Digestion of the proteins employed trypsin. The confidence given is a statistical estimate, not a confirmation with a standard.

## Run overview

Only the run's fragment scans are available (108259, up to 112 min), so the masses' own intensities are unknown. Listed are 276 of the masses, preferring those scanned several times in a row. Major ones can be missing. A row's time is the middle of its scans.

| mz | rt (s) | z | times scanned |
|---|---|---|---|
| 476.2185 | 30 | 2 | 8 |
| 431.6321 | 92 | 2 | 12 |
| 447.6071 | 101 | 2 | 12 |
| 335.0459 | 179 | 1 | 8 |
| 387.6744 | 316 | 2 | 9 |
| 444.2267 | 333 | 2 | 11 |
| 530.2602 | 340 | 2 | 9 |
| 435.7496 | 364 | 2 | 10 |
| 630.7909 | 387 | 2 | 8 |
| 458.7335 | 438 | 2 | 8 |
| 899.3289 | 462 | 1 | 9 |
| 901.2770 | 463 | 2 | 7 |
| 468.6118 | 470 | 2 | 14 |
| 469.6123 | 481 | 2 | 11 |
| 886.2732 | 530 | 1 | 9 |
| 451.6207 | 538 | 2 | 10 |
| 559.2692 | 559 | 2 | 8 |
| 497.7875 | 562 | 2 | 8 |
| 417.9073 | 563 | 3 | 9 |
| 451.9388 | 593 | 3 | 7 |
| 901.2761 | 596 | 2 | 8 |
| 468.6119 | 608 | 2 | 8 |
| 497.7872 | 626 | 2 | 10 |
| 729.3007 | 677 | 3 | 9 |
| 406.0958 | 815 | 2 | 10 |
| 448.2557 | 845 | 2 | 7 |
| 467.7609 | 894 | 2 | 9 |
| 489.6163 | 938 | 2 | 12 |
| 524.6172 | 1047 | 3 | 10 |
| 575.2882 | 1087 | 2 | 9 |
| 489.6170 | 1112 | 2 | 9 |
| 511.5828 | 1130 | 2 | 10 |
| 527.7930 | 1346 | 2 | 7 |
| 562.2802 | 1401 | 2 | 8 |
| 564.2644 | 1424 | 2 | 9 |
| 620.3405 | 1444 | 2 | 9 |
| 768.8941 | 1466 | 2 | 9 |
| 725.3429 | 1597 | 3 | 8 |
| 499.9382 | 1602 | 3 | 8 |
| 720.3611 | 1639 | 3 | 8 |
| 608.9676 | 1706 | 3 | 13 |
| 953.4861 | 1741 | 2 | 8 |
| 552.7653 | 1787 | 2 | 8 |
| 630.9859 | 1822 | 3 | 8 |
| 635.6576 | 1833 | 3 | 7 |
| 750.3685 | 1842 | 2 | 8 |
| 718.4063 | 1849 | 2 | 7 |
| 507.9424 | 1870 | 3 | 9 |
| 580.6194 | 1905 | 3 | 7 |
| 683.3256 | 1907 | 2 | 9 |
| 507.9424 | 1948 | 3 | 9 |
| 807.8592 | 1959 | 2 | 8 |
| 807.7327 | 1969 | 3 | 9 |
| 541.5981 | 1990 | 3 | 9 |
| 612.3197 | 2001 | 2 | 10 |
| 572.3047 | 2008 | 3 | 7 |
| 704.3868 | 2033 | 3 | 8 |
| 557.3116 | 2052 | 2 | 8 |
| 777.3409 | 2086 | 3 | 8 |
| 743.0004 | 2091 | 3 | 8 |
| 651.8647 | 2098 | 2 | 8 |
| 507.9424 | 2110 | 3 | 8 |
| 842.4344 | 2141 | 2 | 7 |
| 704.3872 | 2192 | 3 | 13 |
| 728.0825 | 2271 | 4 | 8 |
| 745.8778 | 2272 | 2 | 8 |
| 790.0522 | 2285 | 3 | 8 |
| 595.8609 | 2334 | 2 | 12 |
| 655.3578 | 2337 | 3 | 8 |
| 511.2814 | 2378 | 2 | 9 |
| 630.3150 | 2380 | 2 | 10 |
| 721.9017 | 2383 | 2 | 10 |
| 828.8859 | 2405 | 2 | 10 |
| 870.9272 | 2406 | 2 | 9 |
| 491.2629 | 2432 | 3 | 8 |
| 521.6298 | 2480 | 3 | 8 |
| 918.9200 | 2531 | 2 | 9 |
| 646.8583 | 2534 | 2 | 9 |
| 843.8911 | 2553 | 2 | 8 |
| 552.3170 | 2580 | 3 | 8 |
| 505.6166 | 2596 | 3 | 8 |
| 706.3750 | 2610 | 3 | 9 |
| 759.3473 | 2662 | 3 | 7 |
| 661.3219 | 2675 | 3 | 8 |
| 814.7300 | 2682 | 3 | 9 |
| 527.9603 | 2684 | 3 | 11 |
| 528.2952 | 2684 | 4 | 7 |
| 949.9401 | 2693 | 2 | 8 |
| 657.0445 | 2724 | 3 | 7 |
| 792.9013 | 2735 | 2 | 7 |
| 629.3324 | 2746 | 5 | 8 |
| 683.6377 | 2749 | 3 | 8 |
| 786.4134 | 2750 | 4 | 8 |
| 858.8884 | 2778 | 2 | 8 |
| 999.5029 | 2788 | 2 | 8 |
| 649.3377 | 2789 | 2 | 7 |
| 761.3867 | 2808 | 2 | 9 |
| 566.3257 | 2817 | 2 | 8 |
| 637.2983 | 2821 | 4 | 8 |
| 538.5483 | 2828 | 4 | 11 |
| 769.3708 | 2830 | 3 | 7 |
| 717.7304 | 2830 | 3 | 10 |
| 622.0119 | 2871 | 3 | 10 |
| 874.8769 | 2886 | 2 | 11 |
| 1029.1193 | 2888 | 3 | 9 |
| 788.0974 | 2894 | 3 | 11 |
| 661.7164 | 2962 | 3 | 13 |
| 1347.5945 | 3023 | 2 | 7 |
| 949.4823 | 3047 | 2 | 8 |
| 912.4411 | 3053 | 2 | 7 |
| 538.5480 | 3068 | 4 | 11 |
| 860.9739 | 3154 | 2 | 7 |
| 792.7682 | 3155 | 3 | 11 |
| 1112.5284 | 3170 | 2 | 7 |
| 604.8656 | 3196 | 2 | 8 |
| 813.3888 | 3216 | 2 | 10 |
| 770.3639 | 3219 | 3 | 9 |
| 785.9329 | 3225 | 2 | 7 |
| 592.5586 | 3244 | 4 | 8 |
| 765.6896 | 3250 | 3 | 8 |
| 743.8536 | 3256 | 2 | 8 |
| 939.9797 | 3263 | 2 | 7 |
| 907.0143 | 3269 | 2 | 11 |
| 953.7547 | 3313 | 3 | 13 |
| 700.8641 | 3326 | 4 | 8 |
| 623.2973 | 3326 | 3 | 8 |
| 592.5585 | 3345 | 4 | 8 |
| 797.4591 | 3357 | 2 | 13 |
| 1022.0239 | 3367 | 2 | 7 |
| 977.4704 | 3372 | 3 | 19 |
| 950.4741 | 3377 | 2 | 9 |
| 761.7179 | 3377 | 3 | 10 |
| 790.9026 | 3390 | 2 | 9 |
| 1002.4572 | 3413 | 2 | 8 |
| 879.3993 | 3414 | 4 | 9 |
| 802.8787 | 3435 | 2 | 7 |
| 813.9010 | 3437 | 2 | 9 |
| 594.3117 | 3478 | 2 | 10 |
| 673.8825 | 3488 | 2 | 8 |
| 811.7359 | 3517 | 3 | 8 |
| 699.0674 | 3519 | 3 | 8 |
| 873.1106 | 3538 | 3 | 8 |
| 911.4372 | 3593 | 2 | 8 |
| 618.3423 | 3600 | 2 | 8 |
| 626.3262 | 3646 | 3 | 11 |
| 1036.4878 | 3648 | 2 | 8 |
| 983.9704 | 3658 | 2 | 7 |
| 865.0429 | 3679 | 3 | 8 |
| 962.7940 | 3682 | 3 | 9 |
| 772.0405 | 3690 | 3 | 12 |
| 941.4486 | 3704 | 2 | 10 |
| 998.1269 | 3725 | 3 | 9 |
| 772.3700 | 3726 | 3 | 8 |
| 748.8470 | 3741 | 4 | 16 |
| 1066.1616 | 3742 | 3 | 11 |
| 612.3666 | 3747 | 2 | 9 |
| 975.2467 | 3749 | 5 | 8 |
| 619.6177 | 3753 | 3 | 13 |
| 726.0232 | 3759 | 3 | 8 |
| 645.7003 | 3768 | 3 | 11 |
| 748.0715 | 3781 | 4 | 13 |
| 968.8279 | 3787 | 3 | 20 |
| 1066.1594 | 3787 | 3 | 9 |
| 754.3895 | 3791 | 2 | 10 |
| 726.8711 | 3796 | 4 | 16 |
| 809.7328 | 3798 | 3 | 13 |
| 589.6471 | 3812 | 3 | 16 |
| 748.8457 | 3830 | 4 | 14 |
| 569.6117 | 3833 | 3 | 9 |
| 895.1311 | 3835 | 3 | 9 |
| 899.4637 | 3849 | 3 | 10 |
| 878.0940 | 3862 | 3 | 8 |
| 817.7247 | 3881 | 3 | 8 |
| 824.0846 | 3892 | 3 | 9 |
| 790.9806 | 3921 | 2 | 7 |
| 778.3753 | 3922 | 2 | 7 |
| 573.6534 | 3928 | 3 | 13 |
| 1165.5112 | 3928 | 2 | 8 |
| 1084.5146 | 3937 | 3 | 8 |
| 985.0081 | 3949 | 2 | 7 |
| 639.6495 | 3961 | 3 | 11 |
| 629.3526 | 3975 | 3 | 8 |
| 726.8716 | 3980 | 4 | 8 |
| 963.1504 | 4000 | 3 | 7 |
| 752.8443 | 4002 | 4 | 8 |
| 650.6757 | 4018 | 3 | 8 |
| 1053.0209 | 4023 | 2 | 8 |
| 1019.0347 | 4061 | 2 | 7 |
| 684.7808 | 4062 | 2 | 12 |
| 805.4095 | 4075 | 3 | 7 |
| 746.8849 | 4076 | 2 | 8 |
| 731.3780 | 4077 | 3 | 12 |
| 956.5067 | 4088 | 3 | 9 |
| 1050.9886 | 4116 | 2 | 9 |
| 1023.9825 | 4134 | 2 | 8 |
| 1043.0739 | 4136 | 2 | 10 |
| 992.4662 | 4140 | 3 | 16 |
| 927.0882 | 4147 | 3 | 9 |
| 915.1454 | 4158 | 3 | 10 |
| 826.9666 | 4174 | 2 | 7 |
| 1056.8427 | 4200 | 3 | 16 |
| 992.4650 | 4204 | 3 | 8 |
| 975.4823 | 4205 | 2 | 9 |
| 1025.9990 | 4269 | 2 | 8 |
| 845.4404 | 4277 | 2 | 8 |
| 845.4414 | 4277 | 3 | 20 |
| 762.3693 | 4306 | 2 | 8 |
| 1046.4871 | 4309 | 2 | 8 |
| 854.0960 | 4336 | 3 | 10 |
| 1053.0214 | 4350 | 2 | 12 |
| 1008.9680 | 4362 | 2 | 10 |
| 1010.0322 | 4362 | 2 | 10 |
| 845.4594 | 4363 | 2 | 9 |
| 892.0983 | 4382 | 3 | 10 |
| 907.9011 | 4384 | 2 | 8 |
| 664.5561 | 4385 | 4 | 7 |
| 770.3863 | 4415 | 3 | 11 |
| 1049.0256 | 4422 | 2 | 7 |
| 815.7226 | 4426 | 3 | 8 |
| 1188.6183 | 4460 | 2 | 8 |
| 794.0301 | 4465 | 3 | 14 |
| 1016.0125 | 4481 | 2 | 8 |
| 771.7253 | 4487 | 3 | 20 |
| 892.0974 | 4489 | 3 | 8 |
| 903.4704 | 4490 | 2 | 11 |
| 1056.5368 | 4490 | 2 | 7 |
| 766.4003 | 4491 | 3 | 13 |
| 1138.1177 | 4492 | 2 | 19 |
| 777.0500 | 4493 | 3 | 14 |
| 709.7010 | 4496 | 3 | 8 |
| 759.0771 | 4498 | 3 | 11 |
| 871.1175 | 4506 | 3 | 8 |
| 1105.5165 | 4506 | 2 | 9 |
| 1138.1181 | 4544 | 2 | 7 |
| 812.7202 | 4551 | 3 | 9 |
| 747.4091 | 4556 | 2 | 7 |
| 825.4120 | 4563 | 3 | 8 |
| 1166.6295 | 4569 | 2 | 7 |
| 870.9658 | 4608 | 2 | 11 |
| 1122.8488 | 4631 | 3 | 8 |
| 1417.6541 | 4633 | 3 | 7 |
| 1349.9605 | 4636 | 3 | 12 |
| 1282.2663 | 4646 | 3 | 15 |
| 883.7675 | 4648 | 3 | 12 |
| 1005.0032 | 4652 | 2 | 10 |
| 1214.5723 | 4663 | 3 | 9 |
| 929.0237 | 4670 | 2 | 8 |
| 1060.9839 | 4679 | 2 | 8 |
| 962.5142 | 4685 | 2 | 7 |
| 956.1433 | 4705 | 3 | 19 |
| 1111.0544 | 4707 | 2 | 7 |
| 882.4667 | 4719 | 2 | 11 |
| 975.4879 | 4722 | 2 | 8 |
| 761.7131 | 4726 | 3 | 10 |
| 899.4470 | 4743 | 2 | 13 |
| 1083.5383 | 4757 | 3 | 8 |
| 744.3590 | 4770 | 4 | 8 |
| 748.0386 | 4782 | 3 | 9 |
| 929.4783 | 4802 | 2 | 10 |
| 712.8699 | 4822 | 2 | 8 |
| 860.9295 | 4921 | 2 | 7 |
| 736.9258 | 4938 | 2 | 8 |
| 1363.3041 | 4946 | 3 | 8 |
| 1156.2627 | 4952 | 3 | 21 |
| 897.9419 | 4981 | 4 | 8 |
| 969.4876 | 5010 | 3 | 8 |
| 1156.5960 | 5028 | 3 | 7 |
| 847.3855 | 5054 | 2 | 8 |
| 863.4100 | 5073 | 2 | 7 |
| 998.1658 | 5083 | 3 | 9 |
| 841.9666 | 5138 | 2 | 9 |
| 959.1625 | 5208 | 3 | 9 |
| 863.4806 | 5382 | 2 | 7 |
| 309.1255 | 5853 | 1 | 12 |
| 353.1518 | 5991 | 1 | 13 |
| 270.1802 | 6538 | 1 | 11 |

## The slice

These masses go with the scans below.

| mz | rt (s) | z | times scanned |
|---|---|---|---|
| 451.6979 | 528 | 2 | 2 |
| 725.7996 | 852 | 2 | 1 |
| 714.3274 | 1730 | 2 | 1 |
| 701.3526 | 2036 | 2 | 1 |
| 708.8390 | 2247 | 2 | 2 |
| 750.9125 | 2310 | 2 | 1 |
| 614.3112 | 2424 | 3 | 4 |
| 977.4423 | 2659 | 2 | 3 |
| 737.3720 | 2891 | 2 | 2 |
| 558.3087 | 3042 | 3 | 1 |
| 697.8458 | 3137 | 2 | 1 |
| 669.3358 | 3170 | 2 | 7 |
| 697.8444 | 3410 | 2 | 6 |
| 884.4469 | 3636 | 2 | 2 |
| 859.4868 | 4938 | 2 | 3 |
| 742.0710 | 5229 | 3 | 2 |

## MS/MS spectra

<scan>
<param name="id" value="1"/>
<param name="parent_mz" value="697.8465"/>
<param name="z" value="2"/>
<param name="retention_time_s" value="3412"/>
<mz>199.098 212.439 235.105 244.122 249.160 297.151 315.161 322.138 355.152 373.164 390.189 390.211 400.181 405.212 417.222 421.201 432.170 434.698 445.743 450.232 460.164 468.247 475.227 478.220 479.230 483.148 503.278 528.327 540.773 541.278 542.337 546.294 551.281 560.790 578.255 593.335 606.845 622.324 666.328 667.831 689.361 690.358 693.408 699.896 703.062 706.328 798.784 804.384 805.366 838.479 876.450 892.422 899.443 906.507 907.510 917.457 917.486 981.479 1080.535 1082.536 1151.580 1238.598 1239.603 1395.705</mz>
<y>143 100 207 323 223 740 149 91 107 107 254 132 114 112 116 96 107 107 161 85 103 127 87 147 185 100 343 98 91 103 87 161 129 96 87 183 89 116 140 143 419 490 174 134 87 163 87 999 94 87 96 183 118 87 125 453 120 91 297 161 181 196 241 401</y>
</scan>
Assignments:
503.278: y_4
689.361: y_5
804.384: y_6
917.486: y_7
1080.535: y_8
540.773: y_8(2+)
1151.580: y_9
1238.598: y_10
315.161: b_3
706.328: b_6
892.422: b_7
450.232: y_7-H2O(2+)
297.151: b_3-H2O
322.138: int SAY
541.278: y_8(2+)+i
1239.603: y_10+i
Candidate: (+57.02)-VSAYIDWINEK
Confidence: very likely

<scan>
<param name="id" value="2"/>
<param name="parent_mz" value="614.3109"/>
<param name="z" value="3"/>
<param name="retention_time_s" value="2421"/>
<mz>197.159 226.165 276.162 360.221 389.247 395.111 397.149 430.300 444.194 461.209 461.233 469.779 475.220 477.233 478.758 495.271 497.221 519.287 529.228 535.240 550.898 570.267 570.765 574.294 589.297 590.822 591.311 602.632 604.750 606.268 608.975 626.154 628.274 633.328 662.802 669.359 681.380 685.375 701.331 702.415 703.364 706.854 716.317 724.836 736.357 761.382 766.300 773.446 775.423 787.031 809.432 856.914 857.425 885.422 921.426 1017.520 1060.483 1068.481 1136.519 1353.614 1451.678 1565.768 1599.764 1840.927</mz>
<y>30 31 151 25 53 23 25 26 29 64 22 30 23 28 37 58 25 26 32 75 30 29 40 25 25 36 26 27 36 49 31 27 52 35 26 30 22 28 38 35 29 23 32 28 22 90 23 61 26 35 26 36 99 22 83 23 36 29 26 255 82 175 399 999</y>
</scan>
Assignments:
276.162: y_2
519.287: y_4
633.328: y_5
761.382: y_7
921.426: y_8
461.209: y_8(2+)
1068.481: y_9
570.267: y_10(2+)
1353.614: y_12
1599.764: y_14
856.914: y_15(2+)
389.247: b_3
702.415: b_6
773.446: b_7
1565.768: b_14
685.375: b_6-NH3
1840.927: prec
570.765: y_10(2+)+i
Candidate: KLFVVDAFC(+57.02)GANKDTR
Confidence: near certain

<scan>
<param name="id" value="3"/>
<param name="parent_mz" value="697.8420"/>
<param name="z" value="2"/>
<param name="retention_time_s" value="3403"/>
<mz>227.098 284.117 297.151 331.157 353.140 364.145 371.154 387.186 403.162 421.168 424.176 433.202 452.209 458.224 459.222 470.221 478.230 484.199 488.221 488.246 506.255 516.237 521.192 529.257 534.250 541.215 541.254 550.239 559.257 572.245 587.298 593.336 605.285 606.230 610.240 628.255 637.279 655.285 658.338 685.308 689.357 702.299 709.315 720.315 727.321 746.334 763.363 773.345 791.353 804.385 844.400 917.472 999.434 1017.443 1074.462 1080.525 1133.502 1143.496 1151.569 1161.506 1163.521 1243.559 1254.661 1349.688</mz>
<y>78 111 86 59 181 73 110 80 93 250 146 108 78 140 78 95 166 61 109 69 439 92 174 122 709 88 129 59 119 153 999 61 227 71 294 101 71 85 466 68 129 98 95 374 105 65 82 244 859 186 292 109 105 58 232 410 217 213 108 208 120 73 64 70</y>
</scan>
Assignments:
689.357: y_5
804.385: y_6
917.472: y_7
1080.525: y_8
1151.569: y_9
478.230: b_4
297.151: b_3-H2O
Candidate: (+57.02)-VSAYIDWINEK
Confidence: long shot

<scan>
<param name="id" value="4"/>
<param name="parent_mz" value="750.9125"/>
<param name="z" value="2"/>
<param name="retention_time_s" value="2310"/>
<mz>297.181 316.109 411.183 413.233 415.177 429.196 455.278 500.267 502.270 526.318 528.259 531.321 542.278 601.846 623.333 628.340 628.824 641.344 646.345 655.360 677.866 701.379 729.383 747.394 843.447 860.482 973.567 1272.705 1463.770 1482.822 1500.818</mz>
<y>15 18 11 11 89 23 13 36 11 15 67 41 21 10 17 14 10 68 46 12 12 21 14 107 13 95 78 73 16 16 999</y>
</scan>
Assignments:
531.321: y_4
646.345: y_5
747.394: y_6
860.482: y_7
973.567: y_8
1272.705: y_11
701.379: y_12(2+)
415.177: b_4
528.259: b_5
641.344: b_6
628.340: b_11(2+)
677.866: b_12(2+)
729.383: y_6-H2O
843.447: y_7-NH3
623.333: b_6-H2O
500.267: a_5
1500.818: prec
316.109: int EAD
413.233: int ADIL
429.196: int EADI
Candidate: VEADILLTDERVK
Confidence: near certain

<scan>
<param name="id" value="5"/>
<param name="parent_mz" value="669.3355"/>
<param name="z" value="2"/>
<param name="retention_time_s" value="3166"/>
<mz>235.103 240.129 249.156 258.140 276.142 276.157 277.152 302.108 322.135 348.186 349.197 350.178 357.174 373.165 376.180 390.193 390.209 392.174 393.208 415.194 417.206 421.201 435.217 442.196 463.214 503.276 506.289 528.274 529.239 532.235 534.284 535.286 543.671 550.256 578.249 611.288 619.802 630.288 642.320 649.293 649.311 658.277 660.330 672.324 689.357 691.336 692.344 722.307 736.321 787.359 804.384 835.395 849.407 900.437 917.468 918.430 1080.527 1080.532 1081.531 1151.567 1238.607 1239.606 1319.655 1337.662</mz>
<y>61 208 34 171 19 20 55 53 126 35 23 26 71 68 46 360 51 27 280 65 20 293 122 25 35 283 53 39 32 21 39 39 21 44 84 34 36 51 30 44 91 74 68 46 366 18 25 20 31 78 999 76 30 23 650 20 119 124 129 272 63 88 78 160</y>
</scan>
Compared with scan 1, the neutral mass is about 57.02 Da lighter. Shared peaks include that scan's y_4, y_5, y_6, y_7, y_8, y_9 and y_10. Moved by the same mass: scan 1's b_3 to 258.140, b_6 to 649.311, b_7 to 835.395.
Assignments:
276.157: y_2
390.193: y_3
503.276: y_4
689.357: y_5
804.384: y_6
917.468: y_7
1080.532: y_8
1151.567: y_9
1238.607: y_10
619.802: y_10(2+)
258.140: b_3
421.201: b_4
534.284: b_5
649.311: b_6
835.395: b_7
373.165: y_3-NH3
672.324: y_5-NH3
787.359: y_6-NH3
900.437: y_7-NH3
611.288: y_10-NH3(2+)
240.129: b_3-H2O
393.208: a_4
660.330: prec-H2O(2+)
1337.662: prec
249.156: int YI-CO
277.152: int YI
322.135: int SAY
357.174: int INE
415.194: int IDW
463.214: int AYID
529.239: int DWIN
1081.531: y_8+i
1239.606: y_10+i
Candidate: VSAYIDWINEK
Confidence: near certain

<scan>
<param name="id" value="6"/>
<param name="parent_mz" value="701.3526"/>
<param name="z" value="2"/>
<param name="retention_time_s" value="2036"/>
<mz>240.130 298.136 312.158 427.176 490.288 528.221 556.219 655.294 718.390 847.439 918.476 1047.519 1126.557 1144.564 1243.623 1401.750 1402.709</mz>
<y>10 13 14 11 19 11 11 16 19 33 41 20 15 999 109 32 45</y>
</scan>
Assignments:
490.288: y_4
718.390: y_6
847.439: y_7
918.476: y_8
1047.519: y_9
1144.564: y_10
1243.623: y_11
1126.557: y_10-H2O
240.130: b_3-H2O
556.219: int PEAEE
655.294: int PEAEEV
Candidate: ASVPEAEEVETLK
Confidence: near certain

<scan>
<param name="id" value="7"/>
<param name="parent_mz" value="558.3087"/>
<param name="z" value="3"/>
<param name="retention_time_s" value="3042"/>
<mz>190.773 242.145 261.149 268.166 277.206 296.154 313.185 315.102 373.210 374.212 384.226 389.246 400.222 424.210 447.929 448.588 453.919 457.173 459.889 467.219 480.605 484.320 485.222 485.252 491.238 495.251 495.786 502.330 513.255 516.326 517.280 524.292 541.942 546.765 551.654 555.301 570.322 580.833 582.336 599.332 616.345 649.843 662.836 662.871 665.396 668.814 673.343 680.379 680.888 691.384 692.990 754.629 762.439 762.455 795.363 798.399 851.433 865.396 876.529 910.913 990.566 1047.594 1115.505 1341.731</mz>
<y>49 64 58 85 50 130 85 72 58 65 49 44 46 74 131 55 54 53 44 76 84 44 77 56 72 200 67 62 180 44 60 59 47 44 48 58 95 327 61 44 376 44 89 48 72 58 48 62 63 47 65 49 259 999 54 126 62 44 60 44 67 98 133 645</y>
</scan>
Assignments:
389.246: y_3
502.330: y_4
665.396: y_5
762.455: y_6
990.566: y_8
495.786: y_8(2+)
1047.594: y_9
524.292: y_9(2+)
580.833: y_10(2+)
616.345: y_11(2+)
680.379: y_12(2+)
798.399: b_8
484.320: y_4-H2O
373.210: y_6-NH3(2+)
1341.731: y_12-H2O
495.251: b_5-H2O
313.185: int AIQ
384.226: int AIQA
Candidate: EAIQAIGDIPYINKK
Confidence: near certain

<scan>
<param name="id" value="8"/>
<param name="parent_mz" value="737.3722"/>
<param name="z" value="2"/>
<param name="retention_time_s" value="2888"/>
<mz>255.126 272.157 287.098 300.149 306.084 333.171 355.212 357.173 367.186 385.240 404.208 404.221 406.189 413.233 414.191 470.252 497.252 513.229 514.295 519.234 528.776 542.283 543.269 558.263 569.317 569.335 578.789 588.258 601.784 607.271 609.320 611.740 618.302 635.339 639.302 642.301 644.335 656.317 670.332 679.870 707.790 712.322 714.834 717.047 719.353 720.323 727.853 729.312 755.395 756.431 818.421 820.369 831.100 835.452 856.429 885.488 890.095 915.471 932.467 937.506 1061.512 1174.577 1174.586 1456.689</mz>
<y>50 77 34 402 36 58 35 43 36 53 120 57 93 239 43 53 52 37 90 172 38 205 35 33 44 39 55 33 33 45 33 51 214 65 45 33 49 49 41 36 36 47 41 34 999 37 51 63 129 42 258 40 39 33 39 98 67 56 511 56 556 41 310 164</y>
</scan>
Assignments: none
Candidate: none found

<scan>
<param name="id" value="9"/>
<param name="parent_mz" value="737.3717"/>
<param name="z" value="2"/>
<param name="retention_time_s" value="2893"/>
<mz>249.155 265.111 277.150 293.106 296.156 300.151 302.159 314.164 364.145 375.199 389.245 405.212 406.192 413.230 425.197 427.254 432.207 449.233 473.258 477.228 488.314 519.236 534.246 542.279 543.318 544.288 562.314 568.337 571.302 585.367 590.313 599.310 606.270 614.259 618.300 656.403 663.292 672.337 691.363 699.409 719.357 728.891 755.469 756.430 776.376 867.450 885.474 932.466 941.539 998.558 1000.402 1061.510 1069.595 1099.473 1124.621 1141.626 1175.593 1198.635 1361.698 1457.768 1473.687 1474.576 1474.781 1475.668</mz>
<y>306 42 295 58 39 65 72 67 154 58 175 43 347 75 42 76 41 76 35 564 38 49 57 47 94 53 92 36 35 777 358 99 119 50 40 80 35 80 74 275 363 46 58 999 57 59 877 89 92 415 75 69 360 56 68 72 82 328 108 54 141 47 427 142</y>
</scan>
Assignments: none
Candidate: unknown

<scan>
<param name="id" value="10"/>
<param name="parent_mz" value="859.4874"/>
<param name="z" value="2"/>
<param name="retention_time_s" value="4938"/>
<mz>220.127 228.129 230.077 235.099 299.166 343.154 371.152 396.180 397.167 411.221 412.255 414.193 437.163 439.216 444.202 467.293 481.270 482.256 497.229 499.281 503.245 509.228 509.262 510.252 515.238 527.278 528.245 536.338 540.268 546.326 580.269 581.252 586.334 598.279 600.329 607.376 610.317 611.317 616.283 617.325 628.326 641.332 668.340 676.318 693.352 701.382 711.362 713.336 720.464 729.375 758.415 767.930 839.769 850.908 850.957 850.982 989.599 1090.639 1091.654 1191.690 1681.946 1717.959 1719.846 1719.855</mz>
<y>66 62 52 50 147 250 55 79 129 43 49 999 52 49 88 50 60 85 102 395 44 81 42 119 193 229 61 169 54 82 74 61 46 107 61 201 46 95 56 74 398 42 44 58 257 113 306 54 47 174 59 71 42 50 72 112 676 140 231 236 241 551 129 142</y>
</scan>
Assignments:
536.338: y_4
607.376: y_5
720.464: y_6
989.599: y_9
1090.639: y_10
1191.690: y_11
299.166: b_3
414.193: b_4
527.278: b_5
628.326: b_6
729.375: b_7
758.415: y_14-H2O(2+)
396.180: b_4-H2O
397.167: b_4-NH3
509.262: b_5-H2O
510.252: b_5-NH3
610.317: b_6-H2O
711.362: b_7-H2O
499.281: a_5
600.329: a_6
701.382: a_7
850.982: prec-NH3(2+)
1717.959: prec
230.077: int ND
444.202: int NDLT
617.325: int PATLAY
Candidate: AINDLTTPATLAYLLK
Confidence: near certain

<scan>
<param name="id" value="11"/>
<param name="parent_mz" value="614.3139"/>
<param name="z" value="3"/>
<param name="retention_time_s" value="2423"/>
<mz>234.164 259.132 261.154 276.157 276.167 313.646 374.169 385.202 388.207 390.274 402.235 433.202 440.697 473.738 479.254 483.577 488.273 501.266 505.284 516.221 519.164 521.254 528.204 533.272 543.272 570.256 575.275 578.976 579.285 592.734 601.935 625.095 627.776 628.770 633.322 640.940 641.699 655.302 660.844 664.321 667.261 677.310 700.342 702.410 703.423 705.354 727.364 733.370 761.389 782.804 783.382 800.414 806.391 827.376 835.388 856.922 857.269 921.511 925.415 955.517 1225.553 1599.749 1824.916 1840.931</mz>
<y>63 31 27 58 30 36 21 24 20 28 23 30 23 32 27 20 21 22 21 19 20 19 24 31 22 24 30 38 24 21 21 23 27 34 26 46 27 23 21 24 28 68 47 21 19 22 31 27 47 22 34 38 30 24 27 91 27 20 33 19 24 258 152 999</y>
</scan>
Same precursor as scan 2 and at about the same time. Shared peaks include that scan's b_6, y_2, y_5, y_7, y_10(2+), y_14 and y_15(2+).
Assignments:
276.167: y_2
633.322: y_5
761.389: y_7
570.256: y_10(2+)
627.776: y_11(2+)
677.310: y_12(2+)
1599.749: y_14
856.922: y_15(2+)
702.410: b_6
783.382: b_14(2+)
374.169: y_3-NH3
501.266: y_4-H2O
1840.931: prec
433.202: int VDAF
Candidate: KLFVVDAFC(+57.02)GANKDTR
Confidence: near certain

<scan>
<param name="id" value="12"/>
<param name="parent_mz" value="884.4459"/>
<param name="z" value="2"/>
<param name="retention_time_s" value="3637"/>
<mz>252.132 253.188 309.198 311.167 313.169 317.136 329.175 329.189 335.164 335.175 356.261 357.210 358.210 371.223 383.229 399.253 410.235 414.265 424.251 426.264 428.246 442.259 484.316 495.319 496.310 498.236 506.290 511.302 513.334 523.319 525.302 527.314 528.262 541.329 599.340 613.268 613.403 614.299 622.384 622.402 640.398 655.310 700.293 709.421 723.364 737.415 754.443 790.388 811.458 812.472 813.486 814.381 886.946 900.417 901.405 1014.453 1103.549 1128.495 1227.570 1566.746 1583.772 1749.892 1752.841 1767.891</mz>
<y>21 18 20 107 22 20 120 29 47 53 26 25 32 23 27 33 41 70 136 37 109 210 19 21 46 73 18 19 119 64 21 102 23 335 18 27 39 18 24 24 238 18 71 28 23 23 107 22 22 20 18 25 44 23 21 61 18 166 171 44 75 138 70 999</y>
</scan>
Assignments:
335.175: y_3
498.236: y_4
613.268: y_5
700.293: y_6
900.417: y_8
1014.453: y_10
1128.495: y_11
1227.570: y_12
614.299: y_12(2+)
1583.772: y_16
442.259: b_5
541.329: b_6
640.398: b_7
754.443: b_8
811.458: b_9
655.310: y_13-NH3(2+)
1566.746: y_16-NH3
311.167: b_4-H2O
424.251: b_5-H2O
523.319: b_6-H2O
622.384: b_7-H2O
737.415: b_8-NH3
513.334: a_6
1767.891: prec
357.210: int GSLV
Candidate: AIGSLVVNGGSISDYMGK
Confidence: near certain

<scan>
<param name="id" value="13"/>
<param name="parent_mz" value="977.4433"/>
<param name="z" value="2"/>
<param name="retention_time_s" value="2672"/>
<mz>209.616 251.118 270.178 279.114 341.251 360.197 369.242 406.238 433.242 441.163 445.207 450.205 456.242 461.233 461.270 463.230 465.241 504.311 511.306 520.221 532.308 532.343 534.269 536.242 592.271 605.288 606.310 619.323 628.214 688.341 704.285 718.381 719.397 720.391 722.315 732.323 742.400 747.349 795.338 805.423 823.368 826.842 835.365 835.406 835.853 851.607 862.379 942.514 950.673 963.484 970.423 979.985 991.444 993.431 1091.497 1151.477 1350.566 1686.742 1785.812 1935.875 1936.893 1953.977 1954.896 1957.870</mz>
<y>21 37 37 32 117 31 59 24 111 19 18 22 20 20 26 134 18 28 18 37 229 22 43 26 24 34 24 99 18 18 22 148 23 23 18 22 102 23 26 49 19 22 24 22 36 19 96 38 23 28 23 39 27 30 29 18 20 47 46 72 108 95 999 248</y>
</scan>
Assignments:
360.197: y_3
520.221: y_4
862.379: y_7
1091.497: y_9
279.114: b_2
463.230: b_4
534.269: b_5
251.118: a_2
Candidate: MFIAAAEETQNDLC(+57.02)QGR
Confidence: long shot
Alternative assignments: MFIAAAEETQDNLC(+57.02)QGR [long shot]

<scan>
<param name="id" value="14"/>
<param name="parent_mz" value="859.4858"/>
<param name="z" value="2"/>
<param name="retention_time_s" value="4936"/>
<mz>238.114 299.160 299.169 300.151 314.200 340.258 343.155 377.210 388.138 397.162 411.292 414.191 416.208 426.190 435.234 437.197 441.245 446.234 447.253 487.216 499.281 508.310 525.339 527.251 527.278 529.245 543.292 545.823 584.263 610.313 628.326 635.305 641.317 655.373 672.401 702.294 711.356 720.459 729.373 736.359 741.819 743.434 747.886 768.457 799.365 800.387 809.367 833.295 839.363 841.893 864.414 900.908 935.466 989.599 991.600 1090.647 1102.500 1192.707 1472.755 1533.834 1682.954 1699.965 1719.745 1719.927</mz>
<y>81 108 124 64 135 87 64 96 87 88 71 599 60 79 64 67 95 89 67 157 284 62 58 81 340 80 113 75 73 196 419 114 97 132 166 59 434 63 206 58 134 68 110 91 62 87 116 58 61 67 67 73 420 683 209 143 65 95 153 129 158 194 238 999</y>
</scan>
The same precursor as scan 10 and at about the same time. The peaks in common include scan 10's b_3, b_4, b_5, b_6, b_7, y_6, y_9 and y_10.
Assignments:
720.459: y_6
989.599: y_9
1090.647: y_10
545.823: y_10(2+)
1533.834: y_14
299.169: b_3
414.191: b_4
527.278: b_5
628.326: b_6
729.373: b_7
397.162: b_4-NH3
610.313: b_6-H2O
711.356: b_7-H2O
499.281: a_5
300.151: int TTP
Candidate: AINDLTTPATLAYLLK
Confidence: very likely

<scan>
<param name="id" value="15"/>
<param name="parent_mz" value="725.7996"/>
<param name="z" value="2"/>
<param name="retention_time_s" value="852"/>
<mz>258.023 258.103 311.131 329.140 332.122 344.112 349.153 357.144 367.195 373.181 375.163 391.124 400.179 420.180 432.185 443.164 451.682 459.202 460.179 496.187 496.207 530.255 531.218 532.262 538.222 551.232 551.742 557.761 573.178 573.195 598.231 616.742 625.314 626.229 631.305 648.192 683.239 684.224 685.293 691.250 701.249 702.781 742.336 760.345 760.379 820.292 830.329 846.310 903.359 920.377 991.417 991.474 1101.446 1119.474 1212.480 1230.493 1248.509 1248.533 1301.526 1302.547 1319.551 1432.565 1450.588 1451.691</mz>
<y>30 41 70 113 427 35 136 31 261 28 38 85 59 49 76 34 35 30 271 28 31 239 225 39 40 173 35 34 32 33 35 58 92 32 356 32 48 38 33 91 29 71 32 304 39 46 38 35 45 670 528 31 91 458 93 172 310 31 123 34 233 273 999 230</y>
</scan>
Assignments:
367.195: y_3
530.255: y_4
631.305: y_5
760.345: y_6
920.377: y_7
991.417: y_8
496.207: y_8(2+)
1119.474: y_9
1248.509: y_10
1319.551: y_11
332.122: b_3
460.179: b_4
531.218: b_5
691.250: b_6
820.292: b_7
742.336: y_6-H2O
903.359: y_7-NH3
451.682: y_7-H2O(2+)
1101.446: y_9-H2O
551.232: y_9-H2O(2+)
1230.493: y_10-H2O
1301.526: y_11-H2O
443.164: b_4-NH3
432.185: a_4
1450.588: prec
391.124: int C(+57.02)ET
400.179: int AEQA
Candidate: MAEQAC(+57.02)ETYGYK
Confidence: near certain

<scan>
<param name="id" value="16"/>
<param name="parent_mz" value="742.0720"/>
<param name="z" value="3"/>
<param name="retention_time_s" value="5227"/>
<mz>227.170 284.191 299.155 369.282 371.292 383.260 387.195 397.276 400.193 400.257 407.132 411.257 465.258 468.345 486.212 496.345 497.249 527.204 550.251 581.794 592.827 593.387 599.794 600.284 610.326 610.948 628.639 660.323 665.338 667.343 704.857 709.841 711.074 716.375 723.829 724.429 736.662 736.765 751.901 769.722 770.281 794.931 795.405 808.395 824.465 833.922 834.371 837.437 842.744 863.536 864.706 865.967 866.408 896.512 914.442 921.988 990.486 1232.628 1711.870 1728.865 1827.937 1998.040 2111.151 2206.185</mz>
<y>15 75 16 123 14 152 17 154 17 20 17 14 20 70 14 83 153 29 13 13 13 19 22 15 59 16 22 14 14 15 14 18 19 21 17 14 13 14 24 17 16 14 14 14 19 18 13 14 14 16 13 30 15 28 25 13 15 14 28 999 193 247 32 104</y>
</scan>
Assignments:
497.249: y_4
610.326: y_5
824.465: y_7
716.375: y_13(2+)
751.901: y_14(2+)
1728.865: y_16
1827.937: y_17
1998.040: y_19
2111.151: y_20
397.276: b_4
496.345: b_5
592.827: y_11-H2O(2+)
1711.870: y_16-NH3
369.282: a_4
527.204: int PEAND
Candidate: LLGIVPEANDGHLATLLPMLH
Confidence: very likely

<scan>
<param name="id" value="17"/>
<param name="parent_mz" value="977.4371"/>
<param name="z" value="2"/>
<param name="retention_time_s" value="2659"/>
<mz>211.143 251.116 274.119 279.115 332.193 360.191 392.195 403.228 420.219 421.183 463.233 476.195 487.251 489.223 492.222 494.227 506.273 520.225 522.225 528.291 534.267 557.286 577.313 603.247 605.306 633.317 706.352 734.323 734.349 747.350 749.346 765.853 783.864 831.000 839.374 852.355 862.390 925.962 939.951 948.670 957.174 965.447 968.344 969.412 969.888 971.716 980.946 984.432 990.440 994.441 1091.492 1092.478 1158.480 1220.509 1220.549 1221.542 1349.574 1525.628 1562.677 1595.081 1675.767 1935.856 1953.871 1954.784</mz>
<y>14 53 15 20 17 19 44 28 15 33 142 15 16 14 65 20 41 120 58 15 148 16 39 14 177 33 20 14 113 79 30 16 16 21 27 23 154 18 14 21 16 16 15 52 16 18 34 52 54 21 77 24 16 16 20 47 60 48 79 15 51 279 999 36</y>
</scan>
Assignments:
520.225: y_4
633.317: y_5
747.350: y_6
862.390: y_7
990.440: y_8
1091.492: y_9
1220.549: y_10
1349.574: y_11
1562.677: y_14
1675.767: y_15
279.115: b_2
392.195: b_3
463.233: b_4
534.267: b_5
605.306: b_6
734.349: b_7
251.116: a_2
506.273: a_5
577.313: a_6
706.352: a_7
1953.871: prec
332.193: int FIA
Candidate: MFIAAAEETQDNLC(+57.02)QGR
Confidence: toss-up
Alternative assignments: MFIAAAEETQNDLC(+57.02)QGR [toss-up]

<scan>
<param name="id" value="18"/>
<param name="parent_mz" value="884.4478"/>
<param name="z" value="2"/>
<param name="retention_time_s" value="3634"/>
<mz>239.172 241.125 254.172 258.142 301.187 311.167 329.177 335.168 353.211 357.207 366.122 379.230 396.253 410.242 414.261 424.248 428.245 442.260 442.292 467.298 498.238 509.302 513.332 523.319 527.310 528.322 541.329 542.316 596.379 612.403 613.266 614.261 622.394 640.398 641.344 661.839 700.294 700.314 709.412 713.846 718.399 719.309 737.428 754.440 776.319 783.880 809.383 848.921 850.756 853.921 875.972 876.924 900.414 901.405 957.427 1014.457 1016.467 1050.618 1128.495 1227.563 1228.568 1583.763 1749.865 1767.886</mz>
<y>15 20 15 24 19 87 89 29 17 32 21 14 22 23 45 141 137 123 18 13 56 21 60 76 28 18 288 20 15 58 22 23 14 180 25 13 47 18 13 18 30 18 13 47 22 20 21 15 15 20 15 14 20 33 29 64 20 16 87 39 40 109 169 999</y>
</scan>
The same precursor as scan 12 and at about the same time. Recurring here: that scan's y_4, y_5, y_6, y_8, y_10, y_11, y_12 and y_16.
Assignments:
335.168: y_3
498.238: y_4
613.266: y_5
700.294: y_6
900.414: y_8
957.427: y_9
1014.457: y_10
1128.495: y_11
1227.563: y_12
1583.763: y_16
848.921: y_17(2+)
329.177: b_4
442.260: b_5
541.329: b_6
640.398: b_7
754.440: b_8
783.880: y_16-NH3(2+)
311.167: b_4-H2O
424.248: b_5-H2O
523.319: b_6-H2O
622.394: b_7-H2O
737.428: b_8-NH3
301.187: a_4
513.332: a_6
612.403: a_7
1767.886: prec
258.142: int IGS
1228.568: y_12+i
Candidate: AIGSLVVNGGSISDYMGK
Confidence: near certain

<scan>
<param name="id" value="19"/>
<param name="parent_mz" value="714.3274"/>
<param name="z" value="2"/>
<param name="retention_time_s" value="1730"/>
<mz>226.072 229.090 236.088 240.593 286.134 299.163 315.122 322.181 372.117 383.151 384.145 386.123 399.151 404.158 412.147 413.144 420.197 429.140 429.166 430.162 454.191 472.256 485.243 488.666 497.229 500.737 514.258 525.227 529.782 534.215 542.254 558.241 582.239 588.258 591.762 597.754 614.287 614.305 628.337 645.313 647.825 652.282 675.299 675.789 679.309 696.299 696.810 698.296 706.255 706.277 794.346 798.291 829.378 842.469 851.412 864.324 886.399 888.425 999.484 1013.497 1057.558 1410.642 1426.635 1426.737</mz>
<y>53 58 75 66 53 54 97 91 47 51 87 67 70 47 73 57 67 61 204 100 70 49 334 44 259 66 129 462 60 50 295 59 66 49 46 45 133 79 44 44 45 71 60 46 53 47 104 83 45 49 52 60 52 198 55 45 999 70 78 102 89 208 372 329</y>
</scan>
Assignments:
322.181: y_2
485.243: y_3
614.287: y_4
829.378: y_6
886.399: y_7
999.484: y_8
315.122: b_3
429.166: b_4
542.254: b_5
698.296: y_5-NH3
412.147: b_4-NH3
525.227: b_5-NH3
582.239: b_6-NH3
696.299: b_7-NH3
514.258: a_5
Candidate: AENNLGNTQ(+0.98)YFR
Confidence: very likely
Alternative assignments: AENNLGN(+0.98)TQYFR [long shot]

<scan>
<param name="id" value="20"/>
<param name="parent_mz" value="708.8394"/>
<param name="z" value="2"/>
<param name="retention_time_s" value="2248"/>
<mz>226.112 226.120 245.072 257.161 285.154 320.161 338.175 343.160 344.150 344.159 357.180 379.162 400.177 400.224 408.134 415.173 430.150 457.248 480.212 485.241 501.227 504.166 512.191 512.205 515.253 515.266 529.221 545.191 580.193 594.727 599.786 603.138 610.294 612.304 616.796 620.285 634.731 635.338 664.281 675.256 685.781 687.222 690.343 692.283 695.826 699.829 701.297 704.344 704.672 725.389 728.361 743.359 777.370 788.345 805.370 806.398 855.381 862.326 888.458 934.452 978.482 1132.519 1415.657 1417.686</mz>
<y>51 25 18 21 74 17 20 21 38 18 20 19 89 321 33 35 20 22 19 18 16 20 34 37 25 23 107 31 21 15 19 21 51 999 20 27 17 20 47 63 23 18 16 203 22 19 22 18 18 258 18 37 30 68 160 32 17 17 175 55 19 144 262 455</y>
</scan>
Assignments:
400.224: y_3
515.253: y_4
612.304: y_5
725.389: y_6
888.458: y_7
1132.519: y_9
285.154: b_3
400.177: b_4
529.221: b_5
692.283: b_6
805.370: b_7
512.191: b_5-NH3
675.256: b_6-NH3
788.345: b_7-NH3
257.161: a_3
501.227: a_5
777.370: a_7
699.829: prec-H2O(2+)
408.134: int DEY
Candidate: NAVDEYIPDPQR
Confidence: near certain

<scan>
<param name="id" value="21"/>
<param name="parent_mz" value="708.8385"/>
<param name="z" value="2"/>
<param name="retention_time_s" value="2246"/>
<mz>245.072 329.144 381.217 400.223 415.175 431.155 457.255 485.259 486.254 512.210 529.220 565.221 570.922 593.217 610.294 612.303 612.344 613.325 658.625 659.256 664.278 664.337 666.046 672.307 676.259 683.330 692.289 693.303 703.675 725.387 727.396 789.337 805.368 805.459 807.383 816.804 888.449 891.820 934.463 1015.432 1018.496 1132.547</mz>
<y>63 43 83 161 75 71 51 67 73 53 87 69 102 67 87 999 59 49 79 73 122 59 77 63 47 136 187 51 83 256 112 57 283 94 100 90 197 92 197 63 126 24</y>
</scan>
The same precursor as scan 20 and at about the same time. Shared peaks include that scan's b_5, b_6, b_7, y_3, y_5, y_6 and y_7.
Assignments:
400.223: y_3
612.303: y_5
725.387: y_6
888.449: y_7
529.220: b_5
692.289: b_6
805.368: b_7
415.175: int AVDE
Candidate: NAVDEYIPDPQR
Confidence: very likely

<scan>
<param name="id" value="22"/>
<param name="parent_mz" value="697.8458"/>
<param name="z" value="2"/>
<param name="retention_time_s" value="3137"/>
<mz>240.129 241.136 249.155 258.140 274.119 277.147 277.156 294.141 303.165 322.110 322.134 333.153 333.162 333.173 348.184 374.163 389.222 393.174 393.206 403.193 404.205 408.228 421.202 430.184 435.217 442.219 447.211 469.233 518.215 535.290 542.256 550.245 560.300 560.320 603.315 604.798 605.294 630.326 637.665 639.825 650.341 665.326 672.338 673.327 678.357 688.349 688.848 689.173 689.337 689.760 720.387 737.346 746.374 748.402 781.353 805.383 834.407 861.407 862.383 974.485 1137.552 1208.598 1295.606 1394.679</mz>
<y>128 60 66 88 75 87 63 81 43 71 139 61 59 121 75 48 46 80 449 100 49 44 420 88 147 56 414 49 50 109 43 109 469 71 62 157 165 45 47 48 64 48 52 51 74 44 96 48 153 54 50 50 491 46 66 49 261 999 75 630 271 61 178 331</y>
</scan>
Against scan 5, this peptide measures about 57.02 Da heavier. Recurring here: that scan's b_3 and b_4. Moved by the same mass: scan 5's y_2 to 333.173, y_3 to 447.211, y_4 to 560.300, y_5 to 746.374, y_6 to 861.407.
Assignments:
333.173: y_2
447.211: y_3
560.300: y_4
746.374: y_5
861.407: y_6
974.485: y_7
1137.552: y_8
1208.598: y_9
604.798: y_9(2+)
1295.606: y_10
258.140: b_3
421.202: b_4
430.184: y_3-NH3
240.129: b_3-H2O
403.193: b_4-H2O
393.206: a_4
688.848: prec-H2O(2+)
689.337: prec-NH3(2+)
1394.679: prec
322.134: int SAY
435.217: int SAYI
Candidate: VSAYIDWINE(+57.02)K
Confidence: likely
Alternative assignments: VSAYIDWINEK(+57.02) [long shot]

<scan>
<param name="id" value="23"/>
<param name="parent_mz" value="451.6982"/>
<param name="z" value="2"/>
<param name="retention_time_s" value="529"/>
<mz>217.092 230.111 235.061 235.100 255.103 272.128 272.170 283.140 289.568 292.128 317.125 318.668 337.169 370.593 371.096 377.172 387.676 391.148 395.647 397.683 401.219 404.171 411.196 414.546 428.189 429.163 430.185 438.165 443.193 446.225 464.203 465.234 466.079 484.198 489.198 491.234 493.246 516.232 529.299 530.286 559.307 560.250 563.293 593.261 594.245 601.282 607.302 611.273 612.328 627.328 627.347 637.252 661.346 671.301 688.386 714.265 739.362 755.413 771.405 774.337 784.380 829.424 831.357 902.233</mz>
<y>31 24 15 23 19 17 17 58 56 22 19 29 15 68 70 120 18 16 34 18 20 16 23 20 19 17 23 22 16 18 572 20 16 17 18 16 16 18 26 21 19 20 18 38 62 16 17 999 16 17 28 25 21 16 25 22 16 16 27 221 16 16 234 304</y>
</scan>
Assignments:
377.172: y_3
464.203: y_4
611.273: y_5
774.337: y_6
387.676: y_6(2+)
831.357: y_7
292.128: b_3
272.128: y_2-H2O
593.261: y_5-H2O
594.245: y_5-NH3
443.193: prec-NH3(2+)
Candidate: AGYFSSDR
Confidence: very likely

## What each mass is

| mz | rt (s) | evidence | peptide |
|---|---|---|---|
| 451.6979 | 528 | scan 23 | AGYFSSDR |
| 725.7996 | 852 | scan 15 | MAEQAC(+57.02)ETYGYK |
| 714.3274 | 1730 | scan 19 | AENNLGNTQ(+0.98)YFR (site uncertain) |
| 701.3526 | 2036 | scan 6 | ASVPEAEEVETLK |
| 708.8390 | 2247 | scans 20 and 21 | NAVDEYIPDPQR |
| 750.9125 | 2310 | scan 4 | VEADILLTDERVK |
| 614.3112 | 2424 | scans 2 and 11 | KLFVVDAFC(+57.02)GANKDTR |
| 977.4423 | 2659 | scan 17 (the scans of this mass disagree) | MFIAAAEETQDNLC(+57.02)QGR (uncertain) |
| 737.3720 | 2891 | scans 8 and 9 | unknown |
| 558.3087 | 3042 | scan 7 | EAIQAIGDIPYINKK |
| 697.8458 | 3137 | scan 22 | VSAYIDWINE(+57.02)K (uncertain) |
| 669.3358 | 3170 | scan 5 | VSAYIDWINEK |
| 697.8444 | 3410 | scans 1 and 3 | (+57.02)-VSAYIDWINEK |
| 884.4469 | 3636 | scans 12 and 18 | AIGSLVVNGGSISDYMGK |
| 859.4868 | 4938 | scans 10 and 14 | AINDLTTPATLAYLLK |
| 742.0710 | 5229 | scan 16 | LLGIVPEANDGHLATLLPMLH |